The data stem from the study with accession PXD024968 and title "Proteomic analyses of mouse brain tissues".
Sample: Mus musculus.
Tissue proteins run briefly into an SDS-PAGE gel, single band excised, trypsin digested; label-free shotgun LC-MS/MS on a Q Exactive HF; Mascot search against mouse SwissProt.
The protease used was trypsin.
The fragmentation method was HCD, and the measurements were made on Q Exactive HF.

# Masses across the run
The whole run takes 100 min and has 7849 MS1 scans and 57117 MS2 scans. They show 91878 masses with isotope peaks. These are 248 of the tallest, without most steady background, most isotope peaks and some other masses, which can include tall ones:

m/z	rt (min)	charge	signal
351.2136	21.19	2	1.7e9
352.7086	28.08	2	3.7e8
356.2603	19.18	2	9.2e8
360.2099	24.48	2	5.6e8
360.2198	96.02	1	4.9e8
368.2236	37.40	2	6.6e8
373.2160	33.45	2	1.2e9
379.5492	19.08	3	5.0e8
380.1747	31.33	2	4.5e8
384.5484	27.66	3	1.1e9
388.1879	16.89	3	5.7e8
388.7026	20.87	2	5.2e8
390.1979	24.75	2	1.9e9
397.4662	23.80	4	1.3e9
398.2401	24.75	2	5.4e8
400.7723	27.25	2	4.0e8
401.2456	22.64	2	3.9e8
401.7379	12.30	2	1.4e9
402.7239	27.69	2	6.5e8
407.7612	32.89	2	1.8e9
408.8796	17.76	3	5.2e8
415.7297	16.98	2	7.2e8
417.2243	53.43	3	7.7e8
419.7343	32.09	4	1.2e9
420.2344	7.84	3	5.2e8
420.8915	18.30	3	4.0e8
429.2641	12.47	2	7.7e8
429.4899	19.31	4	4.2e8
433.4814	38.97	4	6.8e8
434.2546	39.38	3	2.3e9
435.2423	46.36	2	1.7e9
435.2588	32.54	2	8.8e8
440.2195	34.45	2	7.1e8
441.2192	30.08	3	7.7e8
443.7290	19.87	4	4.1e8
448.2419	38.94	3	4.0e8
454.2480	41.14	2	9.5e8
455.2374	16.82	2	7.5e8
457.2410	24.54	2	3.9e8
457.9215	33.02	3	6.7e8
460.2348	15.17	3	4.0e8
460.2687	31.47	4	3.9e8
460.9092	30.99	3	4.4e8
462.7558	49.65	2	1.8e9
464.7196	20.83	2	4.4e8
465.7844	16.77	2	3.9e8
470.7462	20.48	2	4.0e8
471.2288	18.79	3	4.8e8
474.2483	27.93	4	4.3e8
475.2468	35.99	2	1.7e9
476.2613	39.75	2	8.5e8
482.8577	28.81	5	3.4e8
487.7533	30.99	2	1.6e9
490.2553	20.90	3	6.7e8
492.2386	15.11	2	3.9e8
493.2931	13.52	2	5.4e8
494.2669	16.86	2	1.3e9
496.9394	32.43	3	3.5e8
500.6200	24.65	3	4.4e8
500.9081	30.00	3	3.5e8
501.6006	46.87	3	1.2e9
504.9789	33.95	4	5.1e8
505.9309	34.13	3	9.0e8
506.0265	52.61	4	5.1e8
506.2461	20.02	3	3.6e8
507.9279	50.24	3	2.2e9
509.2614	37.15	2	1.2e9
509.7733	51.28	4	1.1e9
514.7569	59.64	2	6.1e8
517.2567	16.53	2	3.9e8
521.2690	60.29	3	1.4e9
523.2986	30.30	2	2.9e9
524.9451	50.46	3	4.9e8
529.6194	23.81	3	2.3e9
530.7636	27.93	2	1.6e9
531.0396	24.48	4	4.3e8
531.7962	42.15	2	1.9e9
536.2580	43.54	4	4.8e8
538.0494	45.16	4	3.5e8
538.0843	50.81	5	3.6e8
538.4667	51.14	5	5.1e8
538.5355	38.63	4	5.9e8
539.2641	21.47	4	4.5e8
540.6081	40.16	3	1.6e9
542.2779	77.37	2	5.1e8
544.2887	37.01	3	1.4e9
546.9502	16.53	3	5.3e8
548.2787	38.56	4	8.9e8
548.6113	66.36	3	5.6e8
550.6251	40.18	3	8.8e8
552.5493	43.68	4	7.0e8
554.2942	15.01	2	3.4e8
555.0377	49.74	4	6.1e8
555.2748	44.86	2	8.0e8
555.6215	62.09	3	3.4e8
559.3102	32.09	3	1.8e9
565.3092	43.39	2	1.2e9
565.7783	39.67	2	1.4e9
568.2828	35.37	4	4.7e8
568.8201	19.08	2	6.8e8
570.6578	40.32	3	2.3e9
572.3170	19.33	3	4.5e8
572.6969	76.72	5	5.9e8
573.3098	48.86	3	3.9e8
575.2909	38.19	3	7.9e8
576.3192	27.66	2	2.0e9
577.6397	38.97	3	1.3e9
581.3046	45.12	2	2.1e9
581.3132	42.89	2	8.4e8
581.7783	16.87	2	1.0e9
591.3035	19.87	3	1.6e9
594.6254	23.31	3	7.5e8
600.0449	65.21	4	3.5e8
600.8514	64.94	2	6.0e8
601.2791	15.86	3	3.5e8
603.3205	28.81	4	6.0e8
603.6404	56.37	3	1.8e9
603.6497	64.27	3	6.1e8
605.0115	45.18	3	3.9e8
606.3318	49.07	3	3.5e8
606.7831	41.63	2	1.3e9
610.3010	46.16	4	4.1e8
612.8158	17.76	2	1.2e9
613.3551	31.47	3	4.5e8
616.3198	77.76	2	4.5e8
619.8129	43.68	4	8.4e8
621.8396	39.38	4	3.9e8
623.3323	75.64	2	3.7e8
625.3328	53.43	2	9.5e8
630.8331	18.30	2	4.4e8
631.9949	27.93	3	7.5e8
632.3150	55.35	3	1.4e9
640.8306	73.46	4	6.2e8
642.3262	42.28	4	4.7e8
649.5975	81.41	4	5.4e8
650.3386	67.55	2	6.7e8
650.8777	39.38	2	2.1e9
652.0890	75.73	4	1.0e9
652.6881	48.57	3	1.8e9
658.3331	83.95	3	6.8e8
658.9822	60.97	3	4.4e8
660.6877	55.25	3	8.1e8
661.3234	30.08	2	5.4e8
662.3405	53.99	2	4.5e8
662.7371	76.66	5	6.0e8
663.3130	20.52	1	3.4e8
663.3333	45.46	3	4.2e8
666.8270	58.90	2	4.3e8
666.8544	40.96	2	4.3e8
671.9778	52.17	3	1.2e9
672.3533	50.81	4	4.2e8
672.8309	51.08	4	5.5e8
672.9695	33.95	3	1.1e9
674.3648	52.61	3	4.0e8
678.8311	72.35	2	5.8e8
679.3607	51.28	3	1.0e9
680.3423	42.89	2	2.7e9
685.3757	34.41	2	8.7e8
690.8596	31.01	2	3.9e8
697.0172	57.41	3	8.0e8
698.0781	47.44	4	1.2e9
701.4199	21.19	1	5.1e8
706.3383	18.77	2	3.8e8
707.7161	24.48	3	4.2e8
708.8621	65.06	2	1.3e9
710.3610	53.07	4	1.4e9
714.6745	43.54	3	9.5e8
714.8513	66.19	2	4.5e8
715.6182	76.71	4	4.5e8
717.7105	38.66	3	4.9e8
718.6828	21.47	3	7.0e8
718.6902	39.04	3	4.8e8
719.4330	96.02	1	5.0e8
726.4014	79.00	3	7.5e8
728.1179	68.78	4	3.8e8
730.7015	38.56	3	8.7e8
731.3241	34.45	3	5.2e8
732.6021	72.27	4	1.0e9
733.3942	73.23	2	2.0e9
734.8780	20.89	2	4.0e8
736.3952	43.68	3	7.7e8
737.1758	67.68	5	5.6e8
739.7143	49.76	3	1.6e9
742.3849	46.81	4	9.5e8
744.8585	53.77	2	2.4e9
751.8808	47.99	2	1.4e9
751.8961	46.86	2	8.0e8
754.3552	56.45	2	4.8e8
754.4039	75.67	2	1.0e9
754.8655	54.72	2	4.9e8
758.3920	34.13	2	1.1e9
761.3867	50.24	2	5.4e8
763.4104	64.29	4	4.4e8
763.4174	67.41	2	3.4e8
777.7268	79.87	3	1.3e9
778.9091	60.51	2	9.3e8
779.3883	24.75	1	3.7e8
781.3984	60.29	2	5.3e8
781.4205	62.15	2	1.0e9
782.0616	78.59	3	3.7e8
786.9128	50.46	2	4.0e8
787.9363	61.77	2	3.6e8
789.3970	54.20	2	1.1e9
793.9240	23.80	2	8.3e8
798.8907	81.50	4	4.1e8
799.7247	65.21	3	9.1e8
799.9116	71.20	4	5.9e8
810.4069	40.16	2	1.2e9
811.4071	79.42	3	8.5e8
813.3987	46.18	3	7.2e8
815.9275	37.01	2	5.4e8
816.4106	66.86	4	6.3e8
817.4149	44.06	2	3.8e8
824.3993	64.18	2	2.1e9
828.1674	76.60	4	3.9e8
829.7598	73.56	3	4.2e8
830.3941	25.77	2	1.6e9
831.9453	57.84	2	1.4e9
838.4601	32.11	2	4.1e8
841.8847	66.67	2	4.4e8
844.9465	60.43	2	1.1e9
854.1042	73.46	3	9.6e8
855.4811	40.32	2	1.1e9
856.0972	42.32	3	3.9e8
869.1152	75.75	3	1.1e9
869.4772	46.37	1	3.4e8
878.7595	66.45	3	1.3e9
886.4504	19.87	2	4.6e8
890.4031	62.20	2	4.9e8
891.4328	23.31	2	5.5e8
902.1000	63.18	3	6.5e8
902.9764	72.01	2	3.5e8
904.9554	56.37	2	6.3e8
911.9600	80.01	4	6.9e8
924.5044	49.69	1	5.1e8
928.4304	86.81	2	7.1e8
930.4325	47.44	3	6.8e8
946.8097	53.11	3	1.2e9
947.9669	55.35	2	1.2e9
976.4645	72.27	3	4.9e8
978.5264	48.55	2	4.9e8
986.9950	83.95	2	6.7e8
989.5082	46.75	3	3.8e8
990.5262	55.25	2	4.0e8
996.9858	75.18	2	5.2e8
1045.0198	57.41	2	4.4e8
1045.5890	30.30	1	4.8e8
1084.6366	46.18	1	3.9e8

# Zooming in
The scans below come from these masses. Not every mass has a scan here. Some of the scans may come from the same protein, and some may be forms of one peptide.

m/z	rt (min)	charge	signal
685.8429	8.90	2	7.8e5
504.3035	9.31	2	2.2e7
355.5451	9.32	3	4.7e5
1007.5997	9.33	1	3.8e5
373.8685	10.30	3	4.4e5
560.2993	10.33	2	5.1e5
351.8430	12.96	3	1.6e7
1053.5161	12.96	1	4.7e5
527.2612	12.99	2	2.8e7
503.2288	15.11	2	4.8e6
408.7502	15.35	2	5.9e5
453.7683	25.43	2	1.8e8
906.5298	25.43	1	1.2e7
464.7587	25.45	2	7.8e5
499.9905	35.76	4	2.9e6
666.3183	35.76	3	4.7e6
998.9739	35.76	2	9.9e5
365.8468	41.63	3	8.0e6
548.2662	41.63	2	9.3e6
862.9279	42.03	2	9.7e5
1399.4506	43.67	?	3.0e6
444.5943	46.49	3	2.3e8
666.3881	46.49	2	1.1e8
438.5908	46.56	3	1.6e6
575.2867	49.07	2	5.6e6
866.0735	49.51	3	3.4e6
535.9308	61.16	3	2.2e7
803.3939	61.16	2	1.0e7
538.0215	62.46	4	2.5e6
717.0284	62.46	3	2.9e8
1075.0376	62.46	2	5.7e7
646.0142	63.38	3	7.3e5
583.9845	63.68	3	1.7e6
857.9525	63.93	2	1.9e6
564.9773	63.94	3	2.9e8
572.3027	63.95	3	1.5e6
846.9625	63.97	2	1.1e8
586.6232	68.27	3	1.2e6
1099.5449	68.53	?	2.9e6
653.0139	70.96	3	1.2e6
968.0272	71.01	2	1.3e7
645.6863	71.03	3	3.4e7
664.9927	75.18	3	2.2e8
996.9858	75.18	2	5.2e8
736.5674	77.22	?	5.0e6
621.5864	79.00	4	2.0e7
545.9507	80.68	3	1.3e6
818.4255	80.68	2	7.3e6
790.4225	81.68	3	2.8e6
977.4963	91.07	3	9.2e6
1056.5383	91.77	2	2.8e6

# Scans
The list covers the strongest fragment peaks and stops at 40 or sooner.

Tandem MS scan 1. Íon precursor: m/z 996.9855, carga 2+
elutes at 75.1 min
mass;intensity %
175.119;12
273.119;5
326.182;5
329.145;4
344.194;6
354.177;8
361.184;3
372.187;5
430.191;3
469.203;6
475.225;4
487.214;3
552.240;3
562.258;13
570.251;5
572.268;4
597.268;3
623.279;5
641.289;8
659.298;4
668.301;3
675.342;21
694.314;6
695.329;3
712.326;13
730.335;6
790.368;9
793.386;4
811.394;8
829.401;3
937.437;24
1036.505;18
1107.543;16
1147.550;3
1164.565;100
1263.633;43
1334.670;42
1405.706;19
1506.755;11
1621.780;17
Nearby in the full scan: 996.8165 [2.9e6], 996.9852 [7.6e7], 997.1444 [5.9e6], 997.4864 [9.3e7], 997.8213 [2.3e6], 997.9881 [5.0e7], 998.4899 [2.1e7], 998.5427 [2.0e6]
Interpretation: GTGGVDTAAVGAVFDISNADR
Confidence: near certain, 99%
Protein: Creatine kinase M-type (Ckm, P07310)
Labelled peaks:
mz,ion
175.12,y1+
273.12,b4+
329.15,internal GGVD
344.19,a5+
354.18,b5-H2O+
361.18,y3+
372.19,b5+
430.19,internal DISN
469.20,b6-H2O+
475.23,y4+
487.21,b6+
562.26,y5+
570.25,b7-H2O+
641.29,b8-H2O+
659.30,b8+
675.34,y6+
712.33,b9-H2O+
730.34,b9+
790.37,y7+
811.39,y16++
829.40,b10+
937.44,y8+
1036.51,y9+
1107.54,y10+
1164.57,y11+
1263.63,y12+
1334.67,y13+
1405.71,y14+
1506.76,y15+
1621.78,y16+

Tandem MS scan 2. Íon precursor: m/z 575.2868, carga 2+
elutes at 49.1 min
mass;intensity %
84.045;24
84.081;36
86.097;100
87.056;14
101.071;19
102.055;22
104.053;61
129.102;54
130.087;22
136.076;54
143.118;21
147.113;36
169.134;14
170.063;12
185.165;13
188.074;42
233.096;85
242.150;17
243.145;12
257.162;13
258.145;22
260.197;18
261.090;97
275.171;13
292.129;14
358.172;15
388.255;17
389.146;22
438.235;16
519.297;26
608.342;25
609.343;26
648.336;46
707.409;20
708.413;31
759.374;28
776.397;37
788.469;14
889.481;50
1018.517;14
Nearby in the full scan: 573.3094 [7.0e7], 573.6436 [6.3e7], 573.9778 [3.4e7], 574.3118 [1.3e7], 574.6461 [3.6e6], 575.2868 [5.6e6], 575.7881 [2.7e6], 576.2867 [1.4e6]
Interpretation: MELQEMQLK
Confidence: near certain, 99%
Protein: Tropomyosin beta chain (Tpm2, P58774)
Labelled peaks:
mz,ion
84.05,immonium E-H2O
84.08,immonium K-NH3
86.10,immonium L/I
101.07,immonium Q
102.06,immonium E
104.05,immonium M
129.10,y1-H2O+
130.09,y1-NH3+
147.11,y1+
233.10,a2+
242.15,internal LQ
260.20,y2+
261.09,b2+
388.26,y3+
389.15,internal QEM
519.30,y4+
648.34,y5+
759.37,y6-NH3+
776.40,y6+
889.48,y7+
1018.52,y8+

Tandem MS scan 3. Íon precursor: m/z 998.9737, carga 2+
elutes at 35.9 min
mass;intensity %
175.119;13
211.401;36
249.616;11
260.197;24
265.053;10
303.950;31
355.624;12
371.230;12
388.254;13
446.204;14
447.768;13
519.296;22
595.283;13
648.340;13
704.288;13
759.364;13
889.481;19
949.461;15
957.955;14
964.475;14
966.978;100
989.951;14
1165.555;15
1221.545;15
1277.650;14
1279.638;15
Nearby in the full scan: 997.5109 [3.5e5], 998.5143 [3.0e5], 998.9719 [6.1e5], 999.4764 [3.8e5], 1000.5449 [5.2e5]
Against scan 2, the neutral mass is about 847.37 Da heavier. Recurring here: that scan's y2+, y3+, y4+, y5+ and y7+.
Interpretation: AMKDEEKM(+15.99)ELQEMQLK
Confidence: near certain, 98%
Protein: Tropomyosin beta chain (Tpm2, P58774)
Labelled peaks:
mz,ion
260.20,y2+
371.23,y3-NH3+
388.25,y3+
446.20,b4+
519.30,y4+
648.34,y5+
704.29,b6+
759.36,y6-NH3+
889.48,y7+
989.95,parent-H2O++
1165.56,y9+
1221.55,b10+

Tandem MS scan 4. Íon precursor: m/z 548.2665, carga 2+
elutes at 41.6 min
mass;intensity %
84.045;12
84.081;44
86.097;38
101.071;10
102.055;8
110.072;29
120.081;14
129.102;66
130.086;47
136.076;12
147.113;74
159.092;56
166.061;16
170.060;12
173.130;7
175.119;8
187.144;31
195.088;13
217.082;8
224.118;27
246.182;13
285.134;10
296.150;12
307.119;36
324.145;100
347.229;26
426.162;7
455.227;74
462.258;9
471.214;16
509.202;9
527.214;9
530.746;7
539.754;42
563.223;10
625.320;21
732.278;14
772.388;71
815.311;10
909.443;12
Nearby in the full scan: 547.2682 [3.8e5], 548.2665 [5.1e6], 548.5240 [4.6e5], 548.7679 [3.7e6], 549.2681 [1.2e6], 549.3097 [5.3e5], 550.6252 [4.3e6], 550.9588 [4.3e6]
Interpretation: WHFYDTVK
Confidence: near certain, 99%
Protein: Succinate dehydrogenase [ubiquinone] flavoprotein subunit, mitochondrial (Sdha, Q8K2B3)
Labelled peaks:
mz,ion
84.08,immonium K-NH3
110.07,immonium H
120.08,immonium F
129.10,y1-H2O+
130.09,y1-NH3+
136.08,immonium Y
147.11,y1+
159.09,immonium W
217.08,internal DT
246.18,y2+
285.13,internal HF
296.15,a2+
324.15,b2+
347.23,y3+
455.23,y7++
462.26,y4+
471.21,b3+
527.21,internal FYDT
539.75,parent-NH3++
563.22,internal HFYD
625.32,y5+
772.39,y6+
909.44,y7+

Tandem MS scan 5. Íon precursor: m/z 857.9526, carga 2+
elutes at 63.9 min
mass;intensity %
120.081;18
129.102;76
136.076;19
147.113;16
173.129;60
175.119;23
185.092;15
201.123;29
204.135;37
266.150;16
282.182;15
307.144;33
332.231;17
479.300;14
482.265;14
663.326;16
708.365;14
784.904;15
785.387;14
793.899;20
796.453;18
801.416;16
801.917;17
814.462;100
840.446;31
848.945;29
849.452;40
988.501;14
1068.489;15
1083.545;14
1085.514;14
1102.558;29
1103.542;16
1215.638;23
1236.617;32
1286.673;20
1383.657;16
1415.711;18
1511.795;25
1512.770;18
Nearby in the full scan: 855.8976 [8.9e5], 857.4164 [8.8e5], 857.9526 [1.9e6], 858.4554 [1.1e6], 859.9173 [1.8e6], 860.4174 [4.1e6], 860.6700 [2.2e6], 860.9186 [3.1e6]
Interpretation: LSVEALNSLTGEFKGK + a sodium ion in place of a proton (+21.982 Da) (site open)
Confidence: very likely, 90%
Protein: Creatine kinase M-type (Ckm, P07310)
Labelled peaks:
mz,ion
120.08,immonium F
129.10,y1-H2O+
147.11,y1+
173.13,a2+
201.12,b2+
204.14,y2+
282.18,b3-H2O+
332.23,y3+
479.30,y4+
482.27,b5-H2O+
708.37,y13++
784.90,b15++
801.42,y15++
801.92,y15++ isotope
848.95,parent-H2O++
849.45,parent-NH3++
988.50,y9+
1085.51,y10-NH3+
1102.56,y10+
1215.64,y11+
1236.62,b12+
1286.67,y12+
1383.66,b13+
1415.71,y13+
1511.80,b14+

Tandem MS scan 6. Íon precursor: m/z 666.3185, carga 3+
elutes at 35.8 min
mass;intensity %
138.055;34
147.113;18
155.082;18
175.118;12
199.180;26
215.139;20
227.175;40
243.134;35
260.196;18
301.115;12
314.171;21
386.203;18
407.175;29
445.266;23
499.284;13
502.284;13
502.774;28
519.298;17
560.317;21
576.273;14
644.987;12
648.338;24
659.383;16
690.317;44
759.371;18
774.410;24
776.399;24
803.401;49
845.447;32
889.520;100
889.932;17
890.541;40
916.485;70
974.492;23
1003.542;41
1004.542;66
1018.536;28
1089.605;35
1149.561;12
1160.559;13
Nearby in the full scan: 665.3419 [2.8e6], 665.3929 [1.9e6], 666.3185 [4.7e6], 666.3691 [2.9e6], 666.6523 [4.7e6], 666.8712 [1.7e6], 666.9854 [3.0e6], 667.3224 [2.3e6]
The same neutral mass as scan 3, in a different charge state and at about the same time. A modification may sit on another residue here, which would move the fragments between the two sites. Recurring here: that scan's y2+, y4+ and y5+.
Interpretation: AM(+15.99)KDEEKMELQEMQLK
Confidence: very likely, 95%
Protein: Tropomyosin beta chain (Tpm2, P58774)
Labelled peaks:
mz,ion
147.11,y1+
155.08,b2-CH4SO+
260.20,y2+
519.30,y4+
644.99,parent-CH4SO+++
648.34,y5+
759.37,y6-NH3+
776.40,y6+
889.93,y14++
1018.54,y8+
1149.56,y9+
Looks chimeric with: ATDAEADVASLNR (2+, m/z 666.82): y1+ 175.12, y5+ 560.32, y6+ 659.38, y7+ 774.41, y8+ 845.45, y9+ 974.49, y11+ 1160.56

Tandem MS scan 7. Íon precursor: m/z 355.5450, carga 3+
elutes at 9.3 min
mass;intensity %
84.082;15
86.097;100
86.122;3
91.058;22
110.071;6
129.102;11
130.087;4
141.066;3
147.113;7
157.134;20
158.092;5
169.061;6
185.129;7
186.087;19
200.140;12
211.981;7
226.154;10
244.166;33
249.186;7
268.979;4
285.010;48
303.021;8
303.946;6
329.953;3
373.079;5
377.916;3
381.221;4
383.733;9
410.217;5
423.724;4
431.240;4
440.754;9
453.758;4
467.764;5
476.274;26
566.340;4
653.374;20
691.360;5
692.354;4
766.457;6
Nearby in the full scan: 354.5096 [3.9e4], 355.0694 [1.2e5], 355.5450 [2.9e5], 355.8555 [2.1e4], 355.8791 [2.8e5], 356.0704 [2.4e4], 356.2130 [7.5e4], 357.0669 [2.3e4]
Interpretation: LANLSK(+57.02)HPK
Confidence: likely, 65%
Other candidates: LANLSKH(+57.02)PK - long shot, 10%
Too few site-determining ions to place the modification firmly.
Protein: Creatine kinase M-type (Ckm, P07310), if the peptide is right
Labelled peaks (first sequence):
mz,ion
84.08,immonium K-NH3
86.10,immonium L/I
110.07,immonium H
129.10,y1-H2O+
130.09,y1-NH3+
147.11,y1+
157.13,a2+
158.09,internal AN-CO
185.13,b2+
186.09,internal AN
226.15,y2-H2O+
244.17,y2+
381.22,y3+
383.73,y6++
410.22,internal SK(+57.02)H
440.75,y7++
467.76,y8-NH3++
476.27,y8++
566.34,y4+
653.37,y5+
766.46,y6+

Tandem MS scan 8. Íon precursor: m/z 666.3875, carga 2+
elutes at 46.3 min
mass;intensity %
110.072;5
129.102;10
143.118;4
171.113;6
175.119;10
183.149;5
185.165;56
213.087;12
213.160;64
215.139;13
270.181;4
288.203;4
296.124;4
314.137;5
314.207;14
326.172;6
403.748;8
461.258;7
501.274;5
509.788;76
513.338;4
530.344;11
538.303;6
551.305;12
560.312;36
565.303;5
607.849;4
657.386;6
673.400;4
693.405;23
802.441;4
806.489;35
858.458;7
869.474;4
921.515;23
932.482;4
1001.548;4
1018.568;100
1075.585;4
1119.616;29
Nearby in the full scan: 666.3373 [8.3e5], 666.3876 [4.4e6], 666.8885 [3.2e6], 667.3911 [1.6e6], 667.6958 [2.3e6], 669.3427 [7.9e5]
Interpretation: VLTPDLYNKLR
Confidence: near certain, 99%
Protein: Creatine kinase M-type (Ckm, P07310)
Labelled peaks:
mz,ion
175.12,y1+
185.17,a2+
213.09,internal PD
213.16,b2+
215.14,internal LT
288.20,y2+
296.12,internal TPD-H2O
314.14,internal TPD
314.21,b3+
326.17,internal PDL
403.75,y6++
461.26,y7++
501.27,y8-NH3++
509.79,y8++
530.34,y4+
551.31,y9-H2O++
560.31,y9++
607.85,y10-H2O++
657.39,parent-H2O++
693.41,y5+
802.44,b7+
806.49,y6+
921.52,y7+
1001.55,y8-NH3+
1018.57,y8+
1119.62,y9+

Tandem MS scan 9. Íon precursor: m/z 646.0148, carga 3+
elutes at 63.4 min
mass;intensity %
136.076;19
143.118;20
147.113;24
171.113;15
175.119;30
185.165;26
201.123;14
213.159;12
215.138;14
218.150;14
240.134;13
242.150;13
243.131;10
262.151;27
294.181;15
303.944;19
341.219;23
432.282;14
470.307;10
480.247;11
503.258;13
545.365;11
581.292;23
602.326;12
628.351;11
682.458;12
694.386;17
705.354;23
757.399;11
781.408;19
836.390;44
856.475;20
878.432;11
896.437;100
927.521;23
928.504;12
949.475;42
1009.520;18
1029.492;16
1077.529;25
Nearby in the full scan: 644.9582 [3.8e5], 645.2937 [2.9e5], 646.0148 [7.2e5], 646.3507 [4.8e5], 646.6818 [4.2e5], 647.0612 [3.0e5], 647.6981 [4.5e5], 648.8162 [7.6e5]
Interpretation: AVEKLSVEALN(+0.98)SLTGEFK
Confidence: near certain, 99%
Protein: Creatine kinase M-type (Ckm, P07310)
Labelled peaks:
mz,ion
143.12,a2+
147.11,y1+
171.11,b2+
201.12,internal LS
215.14,internal LT
294.18,y2+
480.25,y4+
581.29,y5+
694.39,y6+
781.41,y7+
856.48,b8+
878.43,y8-H2O+
896.44,y8+
927.52,b9+
1009.52,y9+

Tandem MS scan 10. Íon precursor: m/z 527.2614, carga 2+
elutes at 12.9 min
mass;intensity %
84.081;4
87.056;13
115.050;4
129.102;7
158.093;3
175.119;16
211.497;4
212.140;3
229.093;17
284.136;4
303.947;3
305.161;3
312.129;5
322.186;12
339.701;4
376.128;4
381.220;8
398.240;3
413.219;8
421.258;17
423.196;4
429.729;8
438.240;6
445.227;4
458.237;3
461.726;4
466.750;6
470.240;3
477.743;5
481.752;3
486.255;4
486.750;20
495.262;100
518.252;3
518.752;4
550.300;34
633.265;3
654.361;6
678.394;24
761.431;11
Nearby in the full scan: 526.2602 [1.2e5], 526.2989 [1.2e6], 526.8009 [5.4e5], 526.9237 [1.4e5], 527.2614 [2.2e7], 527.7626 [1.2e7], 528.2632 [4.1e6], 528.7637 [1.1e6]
Interpretation: GGNM(+15.99)KEVFR
Confidence: near certain, 99%
Protein: Creatine kinase M-type (Ckm, P07310)
Labelled peaks:
mz,ion
84.08,immonium K-NH3
87.06,a2+
115.05,b2+
158.09,y1-NH3+
175.12,y1+
229.09,b3+
305.16,y2-NH3+
312.13,b4-CH4SO+
322.19,y2+
339.70,y5++
376.13,b4+
381.22,y6-CH4SO++
413.22,y6++
421.26,y3+
438.24,y7-CH4SO++
461.73,y7-NH3++
470.24,y7++
495.26,parent-CH4SO++
518.25,parent-H2O++
518.75,parent-NH3++
550.30,y4+
633.27,b6+
678.39,y5+
761.43,y6-CH4SO+

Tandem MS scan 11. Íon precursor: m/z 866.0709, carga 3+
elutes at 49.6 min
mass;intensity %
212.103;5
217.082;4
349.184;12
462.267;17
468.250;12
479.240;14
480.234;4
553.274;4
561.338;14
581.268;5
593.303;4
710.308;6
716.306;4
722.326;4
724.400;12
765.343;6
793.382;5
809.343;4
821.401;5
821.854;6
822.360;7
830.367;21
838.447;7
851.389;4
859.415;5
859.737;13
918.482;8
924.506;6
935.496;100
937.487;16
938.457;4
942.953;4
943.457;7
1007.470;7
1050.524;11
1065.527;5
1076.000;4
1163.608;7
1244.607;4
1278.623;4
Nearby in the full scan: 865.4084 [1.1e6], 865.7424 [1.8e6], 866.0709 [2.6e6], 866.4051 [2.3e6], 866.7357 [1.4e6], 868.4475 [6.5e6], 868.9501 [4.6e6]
Interpretation: TDLNHENLKGGDDLDPNYVLSSR and an aluminium ion in place of three protons (+23.958 Da), position not fixed by the fragments
Confidence: very likely, 90%
Protein: Creatine kinase M-type (Ckm, P07310)
Labelled peaks:
mz,ion
212.10,internal PN
217.08,b2+
349.18,y3+
462.27,y4+
468.25,y8++
553.27,b10-NH3++
561.34,y5+
581.27,b5+
710.31,b6+
724.40,y6+
838.45,y7+
935.50,y8+
1050.52,y9+
1065.53,b9+
1163.61,y10+
1278.62,y11+

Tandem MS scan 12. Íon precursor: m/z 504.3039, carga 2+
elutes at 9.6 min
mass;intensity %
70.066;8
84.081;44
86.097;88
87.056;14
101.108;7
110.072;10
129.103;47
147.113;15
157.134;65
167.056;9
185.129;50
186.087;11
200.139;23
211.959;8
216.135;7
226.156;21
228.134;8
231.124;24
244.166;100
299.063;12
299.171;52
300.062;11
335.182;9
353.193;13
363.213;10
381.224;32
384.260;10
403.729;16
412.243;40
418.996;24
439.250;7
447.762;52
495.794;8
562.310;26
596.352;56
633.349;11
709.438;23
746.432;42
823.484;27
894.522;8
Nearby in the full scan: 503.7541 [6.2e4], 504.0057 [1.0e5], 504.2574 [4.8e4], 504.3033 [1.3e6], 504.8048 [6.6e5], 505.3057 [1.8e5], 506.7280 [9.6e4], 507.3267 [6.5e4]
Interpretation: LANLSKHPK
Confidence: near certain, 99%
Protein: Creatine kinase M-type (Ckm, P07310)
Labelled peaks:
mz,ion
70.07,immonium P
84.08,immonium K-NH3
86.10,immonium L/I
87.06,immonium N
101.11,immonium K
110.07,immonium H
129.10,y1-H2O+
147.11,y1+
157.13,a2+
185.13,b2+
186.09,internal AN
200.14,internal NL-CO
216.14,internal SK
226.16,y2-H2O+
228.13,internal NL
244.17,y2+
299.17,b3+
335.18,internal SKH-H2O
353.19,internal SKH
363.21,y3-H2O+
381.22,y3+
403.73,y7-NH3++
412.24,y7++
439.25,y8-NH3++
447.76,y8++
495.79,parent-NH3++
596.35,y5+
709.44,y6+
746.43,b7-H2O+
823.48,y7+
894.52,y8+

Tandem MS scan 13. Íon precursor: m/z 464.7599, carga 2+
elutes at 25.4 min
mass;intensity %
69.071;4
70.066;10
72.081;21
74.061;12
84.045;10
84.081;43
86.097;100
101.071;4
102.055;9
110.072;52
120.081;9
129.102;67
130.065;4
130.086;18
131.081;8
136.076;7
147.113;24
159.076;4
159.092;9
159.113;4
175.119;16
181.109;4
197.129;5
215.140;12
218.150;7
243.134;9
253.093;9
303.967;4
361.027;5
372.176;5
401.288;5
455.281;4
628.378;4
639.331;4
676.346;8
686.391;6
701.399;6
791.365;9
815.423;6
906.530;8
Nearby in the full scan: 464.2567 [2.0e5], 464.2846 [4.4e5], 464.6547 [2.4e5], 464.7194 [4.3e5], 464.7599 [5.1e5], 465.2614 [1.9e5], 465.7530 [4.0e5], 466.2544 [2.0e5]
Interpretation: IEEIFKK and a sodium ion in place of a proton (+21.982 Da), position not fixed by the fragments
Confidence: toss-up, 45%
Protein: Creatine kinase M-type (Ckm, P07310), if the peptide is right
Labelled peaks:
mz,ion
84.05,immonium E-H2O
84.08,immonium K-NH3
86.10,immonium L/I
102.06,immonium E
120.08,immonium F
129.10,y1-H2O+
130.09,y1-NH3+
147.11,y1+
215.14,a2+
243.13,b2+
686.39,y5+
815.42,y6+

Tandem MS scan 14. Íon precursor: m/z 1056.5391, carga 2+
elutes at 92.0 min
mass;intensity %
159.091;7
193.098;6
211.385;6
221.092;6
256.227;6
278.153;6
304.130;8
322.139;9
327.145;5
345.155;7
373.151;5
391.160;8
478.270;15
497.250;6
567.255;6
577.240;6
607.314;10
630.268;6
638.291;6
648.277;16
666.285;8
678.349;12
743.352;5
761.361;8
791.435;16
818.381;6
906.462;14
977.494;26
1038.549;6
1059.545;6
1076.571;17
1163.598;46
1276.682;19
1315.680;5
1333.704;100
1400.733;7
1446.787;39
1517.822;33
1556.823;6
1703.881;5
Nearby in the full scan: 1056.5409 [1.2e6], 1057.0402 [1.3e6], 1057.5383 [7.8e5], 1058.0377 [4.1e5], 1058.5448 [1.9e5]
Interpretation: GYTSWAIGLSVADLAESIMK
Confidence: near certain, 99%
Protein: L-lactate dehydrogenase A chain (Ldha, P06151)
Labelled peaks:
mz,ion
159.09,immonium W
193.10,a2+
221.09,b2+
278.15,y2+
304.13,b3-H2O+
322.14,b3+
327.15,internal SWA-H2O
345.16,internal SWA
391.16,b4-H2O+
478.27,y4+
577.24,b5-H2O+
607.31,y5+
638.29,a6+
648.28,b6-H2O+
666.29,b6+
678.35,y6+
761.36,b7-H2O+
791.44,y7+
818.38,b8-H2O+
906.46,y8+
977.49,y9+
1059.55,y10-NH3+
1076.57,y10+
1163.60,y11+
1276.68,y12+
1333.70,y13+
1446.79,y14+
1517.82,y15+

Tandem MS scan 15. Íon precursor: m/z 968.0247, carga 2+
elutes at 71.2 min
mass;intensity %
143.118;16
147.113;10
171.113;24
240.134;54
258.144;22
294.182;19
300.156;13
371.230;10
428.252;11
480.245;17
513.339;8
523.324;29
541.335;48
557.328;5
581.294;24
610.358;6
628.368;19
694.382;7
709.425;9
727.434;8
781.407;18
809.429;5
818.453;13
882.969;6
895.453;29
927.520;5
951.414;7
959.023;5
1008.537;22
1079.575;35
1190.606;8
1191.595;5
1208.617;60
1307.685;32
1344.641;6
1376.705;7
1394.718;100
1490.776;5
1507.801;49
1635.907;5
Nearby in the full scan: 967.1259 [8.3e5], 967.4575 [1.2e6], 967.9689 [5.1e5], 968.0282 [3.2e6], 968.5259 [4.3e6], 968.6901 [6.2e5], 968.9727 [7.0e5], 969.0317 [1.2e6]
Compared with scan 9, the neutral mass is about 0.99 Da lighter. Recurring here: scan 9's b2+, b9+, y1+, y2+, y4+, y5+, y6+ and y7+. Moved by the same mass: that scan's y8+ to 895.45, y9+ to 1008.54.
Interpretation: AVEKLSVEALNSLTGEFK
Confidence: near certain, 99%
Protein: Creatine kinase M-type (Ckm, P07310)
Labelled peaks:
mz,ion
143.12,a2+
147.11,y1+
171.11,b2+
240.13,internal EK-H2O
258.14,internal EK
294.18,y2+
300.16,b3+
371.23,internal EKL
428.25,b4+
480.25,y4+
513.34,a5+
523.32,b5-H2O+
541.34,b5+
581.29,y5+
610.36,b6-H2O+
628.37,b6+
694.38,y6+
709.43,b7-H2O+
727.43,b7+
781.41,y7+
818.45,y15++
882.97,y16++
895.45,y8+
927.52,b9+
959.02,parent-H2O++
1008.54,y9+
1079.58,y10+
1190.61,y11-H2O+
1191.60,y11-NH3+
1208.62,y11+
1307.69,y12+
1376.71,y13-H2O+
1394.72,y13+
1490.78,y14-NH3+
1507.80,y14+
1635.91,y15+

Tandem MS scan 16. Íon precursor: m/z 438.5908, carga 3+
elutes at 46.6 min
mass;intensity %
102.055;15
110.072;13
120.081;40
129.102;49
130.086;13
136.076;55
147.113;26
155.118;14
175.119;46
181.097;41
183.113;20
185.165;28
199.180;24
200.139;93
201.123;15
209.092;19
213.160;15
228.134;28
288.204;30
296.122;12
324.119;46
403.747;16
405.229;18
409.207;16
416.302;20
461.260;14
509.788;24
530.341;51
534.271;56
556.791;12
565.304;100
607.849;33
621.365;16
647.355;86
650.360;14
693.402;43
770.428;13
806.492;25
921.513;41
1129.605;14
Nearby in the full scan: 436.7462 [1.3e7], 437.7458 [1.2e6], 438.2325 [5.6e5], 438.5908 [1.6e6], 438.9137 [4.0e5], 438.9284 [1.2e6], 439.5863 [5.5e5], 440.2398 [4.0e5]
Against scan 8, the neutral mass is about 18.01 Da lighter. The peaks in common include that scan's y2+, y4+, y5+, y6+, y6++, y7+, y7++ and y8++.
Interpretation: VLT(-18.01)PDLYNKLR
Confidence: very likely, 90%
Protein: Creatine kinase M-type (Ckm, P07310)
Labelled peaks:
mz,ion
136.08,immonium Y
175.12,y1+
181.10,internal T(-18.01)P
185.17,a2+
200.14,y3-NH3++
213.16,b2+
288.20,y2+
296.12,internal T(-18.01)PD
403.75,y6++
409.21,internal LT(-18.01)PD
416.30,y3+
461.26,y7++
509.79,y8++
530.34,y4+
607.85,y10++
621.37,b6+
693.40,y5+
806.49,y6+
921.51,y7+

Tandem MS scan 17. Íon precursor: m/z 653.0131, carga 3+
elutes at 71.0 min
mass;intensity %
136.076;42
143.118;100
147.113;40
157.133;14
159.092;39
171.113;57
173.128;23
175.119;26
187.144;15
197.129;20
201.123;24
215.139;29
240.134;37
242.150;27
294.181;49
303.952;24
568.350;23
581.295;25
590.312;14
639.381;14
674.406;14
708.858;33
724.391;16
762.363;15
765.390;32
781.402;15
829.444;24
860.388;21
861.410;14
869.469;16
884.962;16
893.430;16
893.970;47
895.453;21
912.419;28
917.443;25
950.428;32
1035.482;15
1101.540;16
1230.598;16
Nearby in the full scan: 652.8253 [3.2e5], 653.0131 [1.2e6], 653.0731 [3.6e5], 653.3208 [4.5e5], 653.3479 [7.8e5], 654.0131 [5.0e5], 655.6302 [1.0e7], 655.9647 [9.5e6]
Interpretation: none found

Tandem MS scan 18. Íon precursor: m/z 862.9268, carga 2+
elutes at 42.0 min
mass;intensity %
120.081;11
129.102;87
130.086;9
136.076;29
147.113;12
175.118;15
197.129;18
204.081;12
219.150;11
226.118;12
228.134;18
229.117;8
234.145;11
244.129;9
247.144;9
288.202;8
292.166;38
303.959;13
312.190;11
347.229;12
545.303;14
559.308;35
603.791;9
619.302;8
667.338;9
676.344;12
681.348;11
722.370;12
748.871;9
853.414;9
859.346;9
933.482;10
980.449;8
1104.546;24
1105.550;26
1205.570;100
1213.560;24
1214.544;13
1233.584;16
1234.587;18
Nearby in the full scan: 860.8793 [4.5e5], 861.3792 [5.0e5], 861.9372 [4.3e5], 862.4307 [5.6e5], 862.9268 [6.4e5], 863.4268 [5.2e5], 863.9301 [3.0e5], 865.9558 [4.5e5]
Interpretation: LN(+0.98)YKPQEEYPDLSK
Confidence: toss-up, 55%
Other candidates: LNYKPQEEYPDLSK isolated at M+1 - toss-up, 40%
A deamidated peptide is hard to tell from a heavier isotope of the unmodified one.
Protein: Creatine kinase M-type (Ckm, P07310)
Labelled peaks (first sequence):
mz,ion
129.10,y1-H2O+
130.09,y1-NH3+
136.08,immonium Y
147.11,y1+
229.12,b2+
234.15,y2+
347.23,y3+
559.31,y5+
667.34,y11++
722.37,y6+
748.87,y12++
980.45,y8+
1205.57,y10+

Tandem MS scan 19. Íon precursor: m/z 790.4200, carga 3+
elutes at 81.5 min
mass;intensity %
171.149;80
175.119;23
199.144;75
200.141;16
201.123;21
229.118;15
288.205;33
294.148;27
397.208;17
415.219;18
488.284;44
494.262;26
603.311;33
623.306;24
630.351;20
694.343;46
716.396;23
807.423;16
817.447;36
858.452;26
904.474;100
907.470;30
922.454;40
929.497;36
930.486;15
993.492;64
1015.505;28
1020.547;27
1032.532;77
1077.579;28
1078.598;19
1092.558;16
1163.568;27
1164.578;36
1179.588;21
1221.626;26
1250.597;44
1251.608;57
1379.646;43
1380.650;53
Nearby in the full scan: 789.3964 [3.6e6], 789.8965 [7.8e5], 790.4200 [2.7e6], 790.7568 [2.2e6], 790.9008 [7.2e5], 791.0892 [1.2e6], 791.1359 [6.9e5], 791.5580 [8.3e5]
Interpretation: LKGYTSWAIGLSVADLAESIM(+15.99)K
Confidence: near certain, 99%
Protein: L-lactate dehydrogenase A chain (Ldha, P06151)
Labelled peaks:
mz,ion
294.15,y2+
494.26,y4+
623.31,y5+
694.34,y6+
807.42,y7+
858.45,y8-CH4SO+
907.47,b8+
922.45,y8+
929.50,b18-H2O++
993.49,y9+
1020.55,b9+
1077.58,b10+
1092.56,y10+
1179.59,y11+
Looks chimeric with: VVESMQSTLDAEIR (2+, m/z 789.40): y1+ 175.12, b2+ 199.14, y2+ 288.21, b4+ 415.22, y4+ 488.28, y5+ 603.31, y6+ 716.40, y8+ 904.47, y9+ 1032.53, y10+ 1163.57, y11+ 1250.60, y12+ 1379.65

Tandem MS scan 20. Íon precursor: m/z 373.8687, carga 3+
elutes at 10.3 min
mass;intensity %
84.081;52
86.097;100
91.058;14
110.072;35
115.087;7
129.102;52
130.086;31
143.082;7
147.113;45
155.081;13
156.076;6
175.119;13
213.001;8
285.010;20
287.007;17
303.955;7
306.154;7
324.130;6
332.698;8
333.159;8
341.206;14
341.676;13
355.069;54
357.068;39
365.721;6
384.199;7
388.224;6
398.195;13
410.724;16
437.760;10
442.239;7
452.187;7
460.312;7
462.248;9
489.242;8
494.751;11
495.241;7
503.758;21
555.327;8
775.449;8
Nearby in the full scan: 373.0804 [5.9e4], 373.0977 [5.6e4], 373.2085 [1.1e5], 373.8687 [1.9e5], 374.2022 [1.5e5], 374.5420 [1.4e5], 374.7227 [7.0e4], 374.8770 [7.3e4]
Interpretation: IGEHQLTGHK
Confidence: near certain, 99%
Protein: 5'-AMP-activated protein kinase catalytic subunit alpha-2 (Prkaa2, Q8BRK8)
Labelled peaks:
mz,ion
84.08,immonium K-NH3
86.10,immonium L/I
110.07,immonium H
129.10,y1-H2O+
130.09,y1-NH3+
147.11,y1+
324.13,internal GEH
410.72,y7++
442.24,y4+
452.19,internal GEHQ
494.75,y9-H2O++
495.24,y9-NH3++
503.76,y9++
555.33,y5+

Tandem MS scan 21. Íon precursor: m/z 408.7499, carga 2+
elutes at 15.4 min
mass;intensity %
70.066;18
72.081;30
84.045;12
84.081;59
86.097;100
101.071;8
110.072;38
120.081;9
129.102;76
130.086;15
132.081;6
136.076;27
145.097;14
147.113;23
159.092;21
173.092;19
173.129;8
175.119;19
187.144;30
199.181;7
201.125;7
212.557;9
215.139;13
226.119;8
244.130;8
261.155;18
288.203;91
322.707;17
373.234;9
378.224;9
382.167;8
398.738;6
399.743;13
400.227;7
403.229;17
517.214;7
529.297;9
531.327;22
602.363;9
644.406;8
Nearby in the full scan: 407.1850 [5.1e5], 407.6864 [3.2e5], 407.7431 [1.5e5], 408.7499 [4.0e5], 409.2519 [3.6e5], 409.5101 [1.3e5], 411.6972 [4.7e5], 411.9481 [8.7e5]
Interpretation: ATIKDIR
Confidence: near certain, 98%
Protein: 5'-AMP-activated protein kinase catalytic subunit alpha-2 (Prkaa2, Q8BRK8) (or a close relative)
Labelled peaks:
mz,ion
84.08,immonium K-NH3
86.10,immonium L/I
145.10,a2+
173.09,b2+
175.12,y1+
187.14,internal TI-CO
215.14,internal TI
244.13,internal KD
288.20,y2+
322.71,y5++
373.23,y6++
399.74,parent-H2O++
403.23,y3+
529.30,b5+
531.33,y4+
644.41,y5+

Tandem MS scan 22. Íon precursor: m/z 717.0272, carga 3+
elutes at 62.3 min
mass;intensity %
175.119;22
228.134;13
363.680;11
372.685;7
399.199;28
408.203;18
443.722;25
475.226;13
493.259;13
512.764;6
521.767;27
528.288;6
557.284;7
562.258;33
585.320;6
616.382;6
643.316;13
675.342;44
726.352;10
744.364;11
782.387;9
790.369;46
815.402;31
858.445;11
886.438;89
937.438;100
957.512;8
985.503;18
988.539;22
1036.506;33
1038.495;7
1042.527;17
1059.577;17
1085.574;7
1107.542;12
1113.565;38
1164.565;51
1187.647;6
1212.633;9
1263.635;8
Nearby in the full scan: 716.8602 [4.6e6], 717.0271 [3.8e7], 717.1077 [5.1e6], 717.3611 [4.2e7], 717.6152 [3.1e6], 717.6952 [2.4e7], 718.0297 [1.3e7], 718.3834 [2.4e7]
Compared with scan 1, this peptide measures about 156.10 Da heavier. Recurring here: that scan's y5+, y6+, y7+, y8+, y9+, y10+, y11+ and y12+. Shifted by that mass: scan 1's b5+ to 528.29 (b6+ here), b6+ to 643.32 (b7+ here), b8+ to 815.40 (b9+ here), b9+ to 886.44 (b10+ here), b10+ to 985.50 (b11+ here).
Interpretation: RGTGGVDTAAVGAVFDISNADR
Confidence: near certain, 99%
Protein: Creatine kinase M-type (Ckm, P07310)
Labelled peaks:
mz,ion
175.12,y1+
228.13,internal AVG
363.68,b8-H2O++
372.69,b8++
399.20,b9-H2O++
408.20,b9++
443.72,b10++
475.23,y4+
493.26,b11++
512.76,b12-H2O++
521.77,b12++
528.29,b6+
557.28,b13++
562.26,y5+
643.32,b7+
675.34,y6+
726.35,b8-H2O+
744.36,b8+
790.37,y7+
815.40,b9+
858.45,a10+
886.44,b10+
937.44,y8+
957.51,a11+
985.50,b11+
1036.51,y9+
1042.53,b12+
1085.57,a13+
1107.54,y10+
1113.57,b13+
1164.57,y11+
1212.63,b14+
1263.64,y12+

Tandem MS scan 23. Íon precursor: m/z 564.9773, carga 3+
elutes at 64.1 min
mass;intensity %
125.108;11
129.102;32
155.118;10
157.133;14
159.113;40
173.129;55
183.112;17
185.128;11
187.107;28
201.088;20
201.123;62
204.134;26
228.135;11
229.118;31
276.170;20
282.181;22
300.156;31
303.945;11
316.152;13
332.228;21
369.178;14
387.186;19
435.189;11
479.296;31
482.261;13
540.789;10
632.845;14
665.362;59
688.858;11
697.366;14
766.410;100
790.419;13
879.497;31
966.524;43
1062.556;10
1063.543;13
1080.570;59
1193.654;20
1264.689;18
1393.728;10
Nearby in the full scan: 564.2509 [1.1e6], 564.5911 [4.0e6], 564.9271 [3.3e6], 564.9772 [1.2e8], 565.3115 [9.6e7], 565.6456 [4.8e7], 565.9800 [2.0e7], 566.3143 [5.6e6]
Compared with scan 5, this peptide measures about 21.98 Da lighter. Shared peaks include scan 5's b2+, y2+, y3+ and y4+. Shifted by that mass: that scan's y9+ to 966.52, y10+ to 1080.57, y11+ to 1193.65, y12+ to 1264.69, y13+ to 1393.73.
Interpretation: LSVEALNSLTGEFKGK
Confidence: near certain, 99%
Protein: Creatine kinase M-type (Ckm, P07310)
Labelled peaks:
mz,ion
129.10,y1-H2O+
157.13,internal AL-CO
173.13,a2+
183.11,b2-H2O+
185.13,internal AL
187.11,y2-NH3+
201.09,internal EA
201.12,b2+
204.13,y2+
228.14,internal LN
229.12,internal VE
276.17,internal FK
282.18,b3-H2O+
300.16,internal VEA
316.15,internal SVE
332.23,y3+
387.19,internal SVEA
435.19,internal TGEF
479.30,y4+
482.26,b5-H2O+
540.79,y10++
632.85,y12++
665.36,y6+
688.86,y13-NH3++
697.37,y13++
766.41,y7+
790.42,y15++
879.50,y8+
966.52,y9+
1062.56,y10-H2O+
1063.54,y10-NH3+
1080.57,y10+
1193.65,y11+
1264.69,y12+
1393.73,y13+

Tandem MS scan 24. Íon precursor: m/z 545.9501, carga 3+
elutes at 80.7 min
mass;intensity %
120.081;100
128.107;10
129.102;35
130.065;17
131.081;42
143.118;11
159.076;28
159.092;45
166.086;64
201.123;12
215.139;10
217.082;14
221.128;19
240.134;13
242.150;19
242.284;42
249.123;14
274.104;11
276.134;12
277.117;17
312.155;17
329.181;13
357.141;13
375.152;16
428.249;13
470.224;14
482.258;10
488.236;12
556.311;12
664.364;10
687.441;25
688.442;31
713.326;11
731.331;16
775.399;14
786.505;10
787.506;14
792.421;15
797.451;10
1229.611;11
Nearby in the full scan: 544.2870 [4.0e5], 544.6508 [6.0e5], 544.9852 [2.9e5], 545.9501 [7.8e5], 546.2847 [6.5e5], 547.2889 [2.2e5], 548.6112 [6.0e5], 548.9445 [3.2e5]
Interpretation: SADTLWGIQKELQF
Confidence: near certain, 99%
Protein: L-lactate dehydrogenase A chain (Ldha, P06151)
Labelled peaks:
mz,ion
120.08,immonium F
131.08,a2+
159.08,b2+
159.09,immonium W
166.09,y1+
215.14,internal TL
217.08,internal DT
242.15,internal IQ
274.10,b3+
276.13,y2-H2O+
277.12,y2-NH3+
357.14,b4-H2O+
375.15,b4+
470.22,b5-H2O+
488.24,b5+
664.36,y5+
713.33,b7-H2O+
731.33,b7+
775.40,y6-NH3+
792.42,y6+
1229.61,b11+

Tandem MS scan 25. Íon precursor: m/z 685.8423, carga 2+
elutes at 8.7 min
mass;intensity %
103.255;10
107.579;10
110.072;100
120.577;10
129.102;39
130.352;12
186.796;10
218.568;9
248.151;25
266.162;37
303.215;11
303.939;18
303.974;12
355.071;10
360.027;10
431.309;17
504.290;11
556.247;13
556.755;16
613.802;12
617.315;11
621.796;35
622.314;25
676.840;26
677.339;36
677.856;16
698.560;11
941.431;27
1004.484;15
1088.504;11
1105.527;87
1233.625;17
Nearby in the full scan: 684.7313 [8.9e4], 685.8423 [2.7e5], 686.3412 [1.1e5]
Interpretation: HKTDLNHENLK, carrying a sodium ion in place of a proton (+21.982 Da) at an undetermined site
Confidence: toss-up, 40%
Protein: Creatine kinase M-type (Ckm, P07310), if the peptide is right
Labelled peaks:
mz,ion
110.07,immonium H
129.10,y1-H2O+
248.15,b2-H2O+
266.16,b2+
556.25,b9++
617.32,y10++
676.84,parent-H2O++
677.34,parent-H2O++ isotope
1004.48,y8+
1088.50,y9-NH3+
1105.53,y9+
1233.63,y10+

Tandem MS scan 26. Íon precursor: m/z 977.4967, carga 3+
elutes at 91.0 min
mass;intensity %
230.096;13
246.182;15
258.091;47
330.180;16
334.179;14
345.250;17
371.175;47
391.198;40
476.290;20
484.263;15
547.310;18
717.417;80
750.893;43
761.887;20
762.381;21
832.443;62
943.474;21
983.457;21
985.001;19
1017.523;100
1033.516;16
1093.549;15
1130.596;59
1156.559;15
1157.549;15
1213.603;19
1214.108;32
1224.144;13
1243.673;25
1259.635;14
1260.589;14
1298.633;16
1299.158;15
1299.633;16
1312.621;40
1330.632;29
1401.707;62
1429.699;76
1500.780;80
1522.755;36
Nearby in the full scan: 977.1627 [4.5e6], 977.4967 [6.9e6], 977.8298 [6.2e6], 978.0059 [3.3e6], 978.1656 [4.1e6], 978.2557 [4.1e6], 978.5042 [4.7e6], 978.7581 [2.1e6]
Interpretation: no confident match

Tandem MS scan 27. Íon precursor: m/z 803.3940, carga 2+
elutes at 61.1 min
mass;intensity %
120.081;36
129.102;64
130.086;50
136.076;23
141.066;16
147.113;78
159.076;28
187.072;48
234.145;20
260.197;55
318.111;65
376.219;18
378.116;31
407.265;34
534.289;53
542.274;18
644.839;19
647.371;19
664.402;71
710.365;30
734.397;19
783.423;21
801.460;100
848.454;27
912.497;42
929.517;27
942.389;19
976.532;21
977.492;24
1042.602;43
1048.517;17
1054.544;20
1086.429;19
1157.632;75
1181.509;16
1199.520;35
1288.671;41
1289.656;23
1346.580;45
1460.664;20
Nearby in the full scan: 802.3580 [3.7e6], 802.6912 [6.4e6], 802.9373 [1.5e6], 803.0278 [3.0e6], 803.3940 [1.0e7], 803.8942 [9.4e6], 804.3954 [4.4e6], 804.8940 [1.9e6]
Interpretation: GEMMDLQHGSLFLK
Confidence: near certain, 99%
Protein: L-lactate dehydrogenase A chain (Ldha, P06151)
Labelled peaks:
mz,ion
120.08,immonium F
129.10,y1-H2O+
130.09,y1-NH3+
147.11,y1+
159.08,a2+
187.07,b2+
260.20,y2+
318.11,b3+
378.12,internal MMD
407.27,y3+
644.84,y11++
647.37,y6-NH3+
664.40,y6+
710.37,y12++
801.46,y7+
912.50,y8-NH3+
929.52,y8+
942.39,b8+
1042.60,y9+
1086.43,b10+
1157.63,y10+
1181.51,b11-H2O+
1199.52,b11+
1288.67,y11+
1346.58,b12+

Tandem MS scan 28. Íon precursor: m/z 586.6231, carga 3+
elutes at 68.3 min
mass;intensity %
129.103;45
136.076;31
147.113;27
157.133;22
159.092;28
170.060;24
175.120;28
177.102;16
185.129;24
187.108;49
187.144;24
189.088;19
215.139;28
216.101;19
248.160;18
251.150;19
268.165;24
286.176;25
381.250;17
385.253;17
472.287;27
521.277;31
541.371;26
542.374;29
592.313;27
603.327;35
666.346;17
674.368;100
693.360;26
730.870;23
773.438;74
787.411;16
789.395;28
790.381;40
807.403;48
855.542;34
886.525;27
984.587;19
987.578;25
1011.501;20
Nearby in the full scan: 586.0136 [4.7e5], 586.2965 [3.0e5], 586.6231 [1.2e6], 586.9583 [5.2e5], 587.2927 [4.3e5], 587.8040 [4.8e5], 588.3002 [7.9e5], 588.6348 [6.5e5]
Interpretation: AAFGLSEAGFNTAC(+57.02)LTK
Confidence: very likely, 90%
Protein: Succinate dehydrogenase [ubiquinone] flavoprotein subunit, mitochondrial (Sdha, Q8K2B3)
Labelled peaks:
mz,ion
129.10,y1-H2O+
147.11,y1+
248.16,y2+
521.28,y4+
592.31,y5+
693.36,y6+
789.40,y7-H2O+
790.38,y7-NH3+
807.40,y7+
1011.50,y9+

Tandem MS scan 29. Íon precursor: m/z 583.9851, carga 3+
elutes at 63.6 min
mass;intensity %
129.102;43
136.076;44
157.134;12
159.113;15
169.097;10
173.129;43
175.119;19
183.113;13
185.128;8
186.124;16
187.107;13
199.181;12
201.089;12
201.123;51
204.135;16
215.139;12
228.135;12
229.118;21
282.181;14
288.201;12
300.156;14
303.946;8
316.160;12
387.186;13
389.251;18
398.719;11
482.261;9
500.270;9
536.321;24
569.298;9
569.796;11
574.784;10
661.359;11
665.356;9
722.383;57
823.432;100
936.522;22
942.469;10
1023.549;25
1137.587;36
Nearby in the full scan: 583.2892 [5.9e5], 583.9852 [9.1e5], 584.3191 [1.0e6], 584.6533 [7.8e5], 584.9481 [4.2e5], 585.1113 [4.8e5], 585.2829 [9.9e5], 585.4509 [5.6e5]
Compared with scan 23, the neutral mass is about 57.02 Da heavier. The peaks in common include that scan's b2+ and y2+. Moved by the same mass: scan 23's y3+ to 389.25, y4+ to 536.32, y6+ to 722.38, y7+ to 823.43, y8+ to 936.52.
Interpretation: LSVEALNSLTGEFK(+57.02)GK
Confidence: likely, 75%
Protein: Creatine kinase M-type (Ckm, P07310), if the peptide is right
Labelled peaks:
mz,ion
129.10,y1-H2O+
157.13,internal AL-CO
173.13,a2+
183.11,b2-H2O+
185.13,internal AL
186.12,y2-H2O+
187.11,y2-NH3+
201.09,internal EA
201.12,b2+
204.14,y2+
215.14,internal LT
228.14,internal LN
229.12,internal VE
282.18,b3-H2O+
300.16,internal VEA
387.19,internal SVEA
389.25,y3+
482.26,b5-H2O+
500.27,b5+
536.32,y4+
569.30,y10++
569.80,y10++ isotope
661.36,y12++
665.36,y5+
722.38,y6+
823.43,y7+
936.52,y8+
1023.55,y9+
1137.59,y10+

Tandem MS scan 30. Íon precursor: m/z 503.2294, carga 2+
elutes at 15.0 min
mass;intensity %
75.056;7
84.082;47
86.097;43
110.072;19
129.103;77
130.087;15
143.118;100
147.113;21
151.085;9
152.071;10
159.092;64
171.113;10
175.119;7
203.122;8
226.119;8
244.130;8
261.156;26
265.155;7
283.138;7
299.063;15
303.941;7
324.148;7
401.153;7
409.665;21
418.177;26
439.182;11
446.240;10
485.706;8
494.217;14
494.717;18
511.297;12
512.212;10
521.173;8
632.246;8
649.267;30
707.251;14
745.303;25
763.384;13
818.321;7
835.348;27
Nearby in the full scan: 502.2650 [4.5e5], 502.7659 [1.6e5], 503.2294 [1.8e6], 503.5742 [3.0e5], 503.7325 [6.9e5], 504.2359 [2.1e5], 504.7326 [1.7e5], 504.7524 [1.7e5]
Interpretation: GIWHNDNK and a sodium ion in place of a proton (+21.982 Da), position not fixed by the fragments
Confidence: very likely, 90%
Protein: Creatine kinase M-type (Ckm, P07310) (or a close relative)
Labelled peaks:
mz,ion
84.08,immonium K-NH3
86.10,immonium L/I
110.07,immonium H
129.10,y1-H2O+
130.09,y1-NH3+
143.12,a2+
147.11,y1+
159.09,immonium W
171.11,b2+
244.13,y2-NH3+
261.16,y2+
324.15,internal WH
409.67,y6-NH3++
418.18,y6++
494.72,parent-NH3++
512.21,y4+
632.25,y5-NH3+
649.27,y5+
745.30,b6+
818.32,y6-NH3+
835.35,y6+

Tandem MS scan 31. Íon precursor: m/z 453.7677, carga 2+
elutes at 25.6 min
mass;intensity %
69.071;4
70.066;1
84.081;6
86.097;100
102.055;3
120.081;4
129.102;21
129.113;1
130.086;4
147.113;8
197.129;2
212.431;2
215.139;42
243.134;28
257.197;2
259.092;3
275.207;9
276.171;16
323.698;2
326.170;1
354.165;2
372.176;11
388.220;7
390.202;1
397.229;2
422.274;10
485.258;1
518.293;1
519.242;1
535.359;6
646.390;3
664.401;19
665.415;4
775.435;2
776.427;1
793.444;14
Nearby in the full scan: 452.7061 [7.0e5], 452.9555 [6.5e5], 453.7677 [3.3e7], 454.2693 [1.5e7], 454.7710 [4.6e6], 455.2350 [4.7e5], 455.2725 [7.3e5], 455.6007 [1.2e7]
Interpretation: IEEIFKK
Confidence: near certain, 99%
Protein: Creatine kinase M-type (Ckm, P07310)
Labelled peaks:
mz,ion
84.08,immonium K-NH3
86.10,immonium L/I
102.06,immonium E
120.08,immonium F
129.10,y1-H2O+
130.09,y1-NH3+
147.11,y1+
215.14,a2+
243.13,b2+
257.20,y2-H2O+
259.09,internal EE
275.21,y2+
276.17,internal FK
323.70,y5-H2O++
354.17,b3-H2O+
372.18,b3+
388.22,y6-H2O++
390.20,internal EIF
397.23,y6++
422.27,y3+
485.26,b4+
518.29,internal EIFK
519.24,internal EEIF
535.36,y4+
646.39,y5-H2O+
664.40,y5+
775.44,y6-H2O+
793.44,y6+

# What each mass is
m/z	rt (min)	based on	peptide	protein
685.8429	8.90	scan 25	HKTDLNHENLK + a sodium ion in place of a proton (+21.982 Da) (site open) (only a guess)	Ckm, if the peptide is right
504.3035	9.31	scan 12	LANLSKHPK	Ckm
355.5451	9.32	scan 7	LANLSK(+57.02)HPK (uncertain)	Ckm, if the peptide is right
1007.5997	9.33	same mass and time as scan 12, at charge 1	LANLSKHPK	Ckm
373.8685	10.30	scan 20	IGEHQLTGHK	Prkaa2
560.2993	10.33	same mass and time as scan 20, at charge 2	IGEHQLTGHK	Prkaa2
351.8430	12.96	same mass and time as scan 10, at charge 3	GGNM(+15.99)KEVFR	Ckm
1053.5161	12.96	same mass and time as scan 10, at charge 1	GGNM(+15.99)KEVFR	Ckm
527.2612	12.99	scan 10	GGNM(+15.99)KEVFR	Ckm
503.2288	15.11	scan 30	GIWHNDNK with a sodium ion in place of a proton (+21.982 Da) (unlocalised)	Ckm (or a close relative)
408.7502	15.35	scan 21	ATIKDIR	Prkaa2 (or a close relative)
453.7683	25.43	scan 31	IEEIFKK	Ckm
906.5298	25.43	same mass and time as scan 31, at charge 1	IEEIFKK	Ckm
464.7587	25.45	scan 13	IEEIFKK, carrying a sodium ion in place of a proton (+21.982 Da) at an undetermined site (only a guess)	Ckm, if the peptide is right
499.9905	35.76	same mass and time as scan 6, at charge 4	AM(+15.99)KDEEKMELQEMQLK	Tpm2
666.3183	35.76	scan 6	AM(+15.99)KDEEKMELQEMQLK	Tpm2
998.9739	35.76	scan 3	AMKDEEKM(+15.99)ELQEMQLK	Tpm2
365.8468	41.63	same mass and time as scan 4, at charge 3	WHFYDTVK	Sdha
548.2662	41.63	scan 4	WHFYDTVK	Sdha
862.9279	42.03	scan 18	LN(+0.98)YKPQEEYPDLSK (uncertain)	Ckm
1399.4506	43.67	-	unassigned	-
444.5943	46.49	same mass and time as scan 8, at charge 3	VLTPDLYNKLR	Ckm
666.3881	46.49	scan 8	VLTPDLYNKLR	Ckm
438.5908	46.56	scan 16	VLT(-18.01)PDLYNKLR	Ckm
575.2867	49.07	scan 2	MELQEMQLK	Tpm2
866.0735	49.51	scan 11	TDLNHENLKGGDDLDPNYVLSSR and an aluminium ion in place of three protons (+23.958 Da), position not fixed by the fragments	Ckm
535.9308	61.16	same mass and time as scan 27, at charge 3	GEMMDLQHGSLFLK	Ldha
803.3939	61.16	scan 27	GEMMDLQHGSLFLK	Ldha
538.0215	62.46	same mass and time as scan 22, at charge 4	RGTGGVDTAAVGAVFDISNADR	Ckm
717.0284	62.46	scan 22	RGTGGVDTAAVGAVFDISNADR	Ckm
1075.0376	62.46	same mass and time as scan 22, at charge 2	RGTGGVDTAAVGAVFDISNADR	Ckm
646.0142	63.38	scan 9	AVEKLSVEALN(+0.98)SLTGEFK	Ckm
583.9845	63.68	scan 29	LSVEALNSLTGEFK(+57.02)GK (uncertain)	Ckm, if the peptide is right
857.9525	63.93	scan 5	LSVEALNSLTGEFKGK with a sodium ion in place of a proton (+21.982 Da) (unlocalised)	Ckm
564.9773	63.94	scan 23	LSVEALNSLTGEFKGK	Ckm
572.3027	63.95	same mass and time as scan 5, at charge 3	LSVEALNSLTGEFKGK + a sodium ion in place of a proton (+21.982 Da) (site open)	Ckm
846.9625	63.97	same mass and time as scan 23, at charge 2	LSVEALNSLTGEFKGK	Ckm
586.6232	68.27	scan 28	AAFGLSEAGFNTAC(+57.02)LTK	Sdha
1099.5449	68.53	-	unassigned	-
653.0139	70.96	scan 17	unassigned	-
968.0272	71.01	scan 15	AVEKLSVEALNSLTGEFK	Ckm
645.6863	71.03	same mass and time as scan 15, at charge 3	AVEKLSVEALNSLTGEFK	Ckm
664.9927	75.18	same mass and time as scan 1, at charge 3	GTGGVDTAAVGAVFDISNADR	Ckm
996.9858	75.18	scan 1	GTGGVDTAAVGAVFDISNADR	Ckm
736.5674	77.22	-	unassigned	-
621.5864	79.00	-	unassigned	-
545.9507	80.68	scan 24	SADTLWGIQKELQF	Ldha
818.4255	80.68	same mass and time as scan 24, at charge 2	SADTLWGIQKELQF	Ldha
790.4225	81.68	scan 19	LKGYTSWAIGLSVADLAESIM(+15.99)K	Ldha
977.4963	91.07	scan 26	unassigned	-
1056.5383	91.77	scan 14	GYTSWAIGLSVADLAESIMK	Ldha

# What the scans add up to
- Scans 1, 5, 8, 9, 10, 11, 12, 15, 16, 18, 22, 23, 30 and 31: 11 peptides of Creatine kinase M-type (Ckm, P07310). These scans cover residues 12-25, 33-43, 108-130, 153-172, 216-223, 243-251, 260-266, 299-307 and 320-341 of its 381 residues. 1 of the peptides could also come from a close relative. Scans 7, 13, 25 and 29 may belong here too.
- Scans 2, 3 and 6: 2 peptides of Tropomyosin beta chain (Tpm2, P58774). These scans cover residues 134-149 of its 284 residues.
- Scans 4 and 28: 2 peptides of Succinate dehydrogenase [ubiquinone] flavoprotein subunit, mitochondrial (Sdha, Q8K2B3). These scans cover residues 76-92 and 121-128 of its 664 residues.
- Scans 14, 19, 24 and 27: 4 peptides of L-lactate dehydrogenase A chain (Ldha, P06151). These scans cover residues 60-73, 244-265 and 319-332 of its 332 residues.
- Scans 20 and 21: 2 peptides of 5'-AMP-activated protein kinase catalytic subunit alpha-2 (Prkaa2, Q8BRK8). These scans cover residues 32-41 and 257-263 of its 552 residues. 1 of the peptides could also come from a close relative.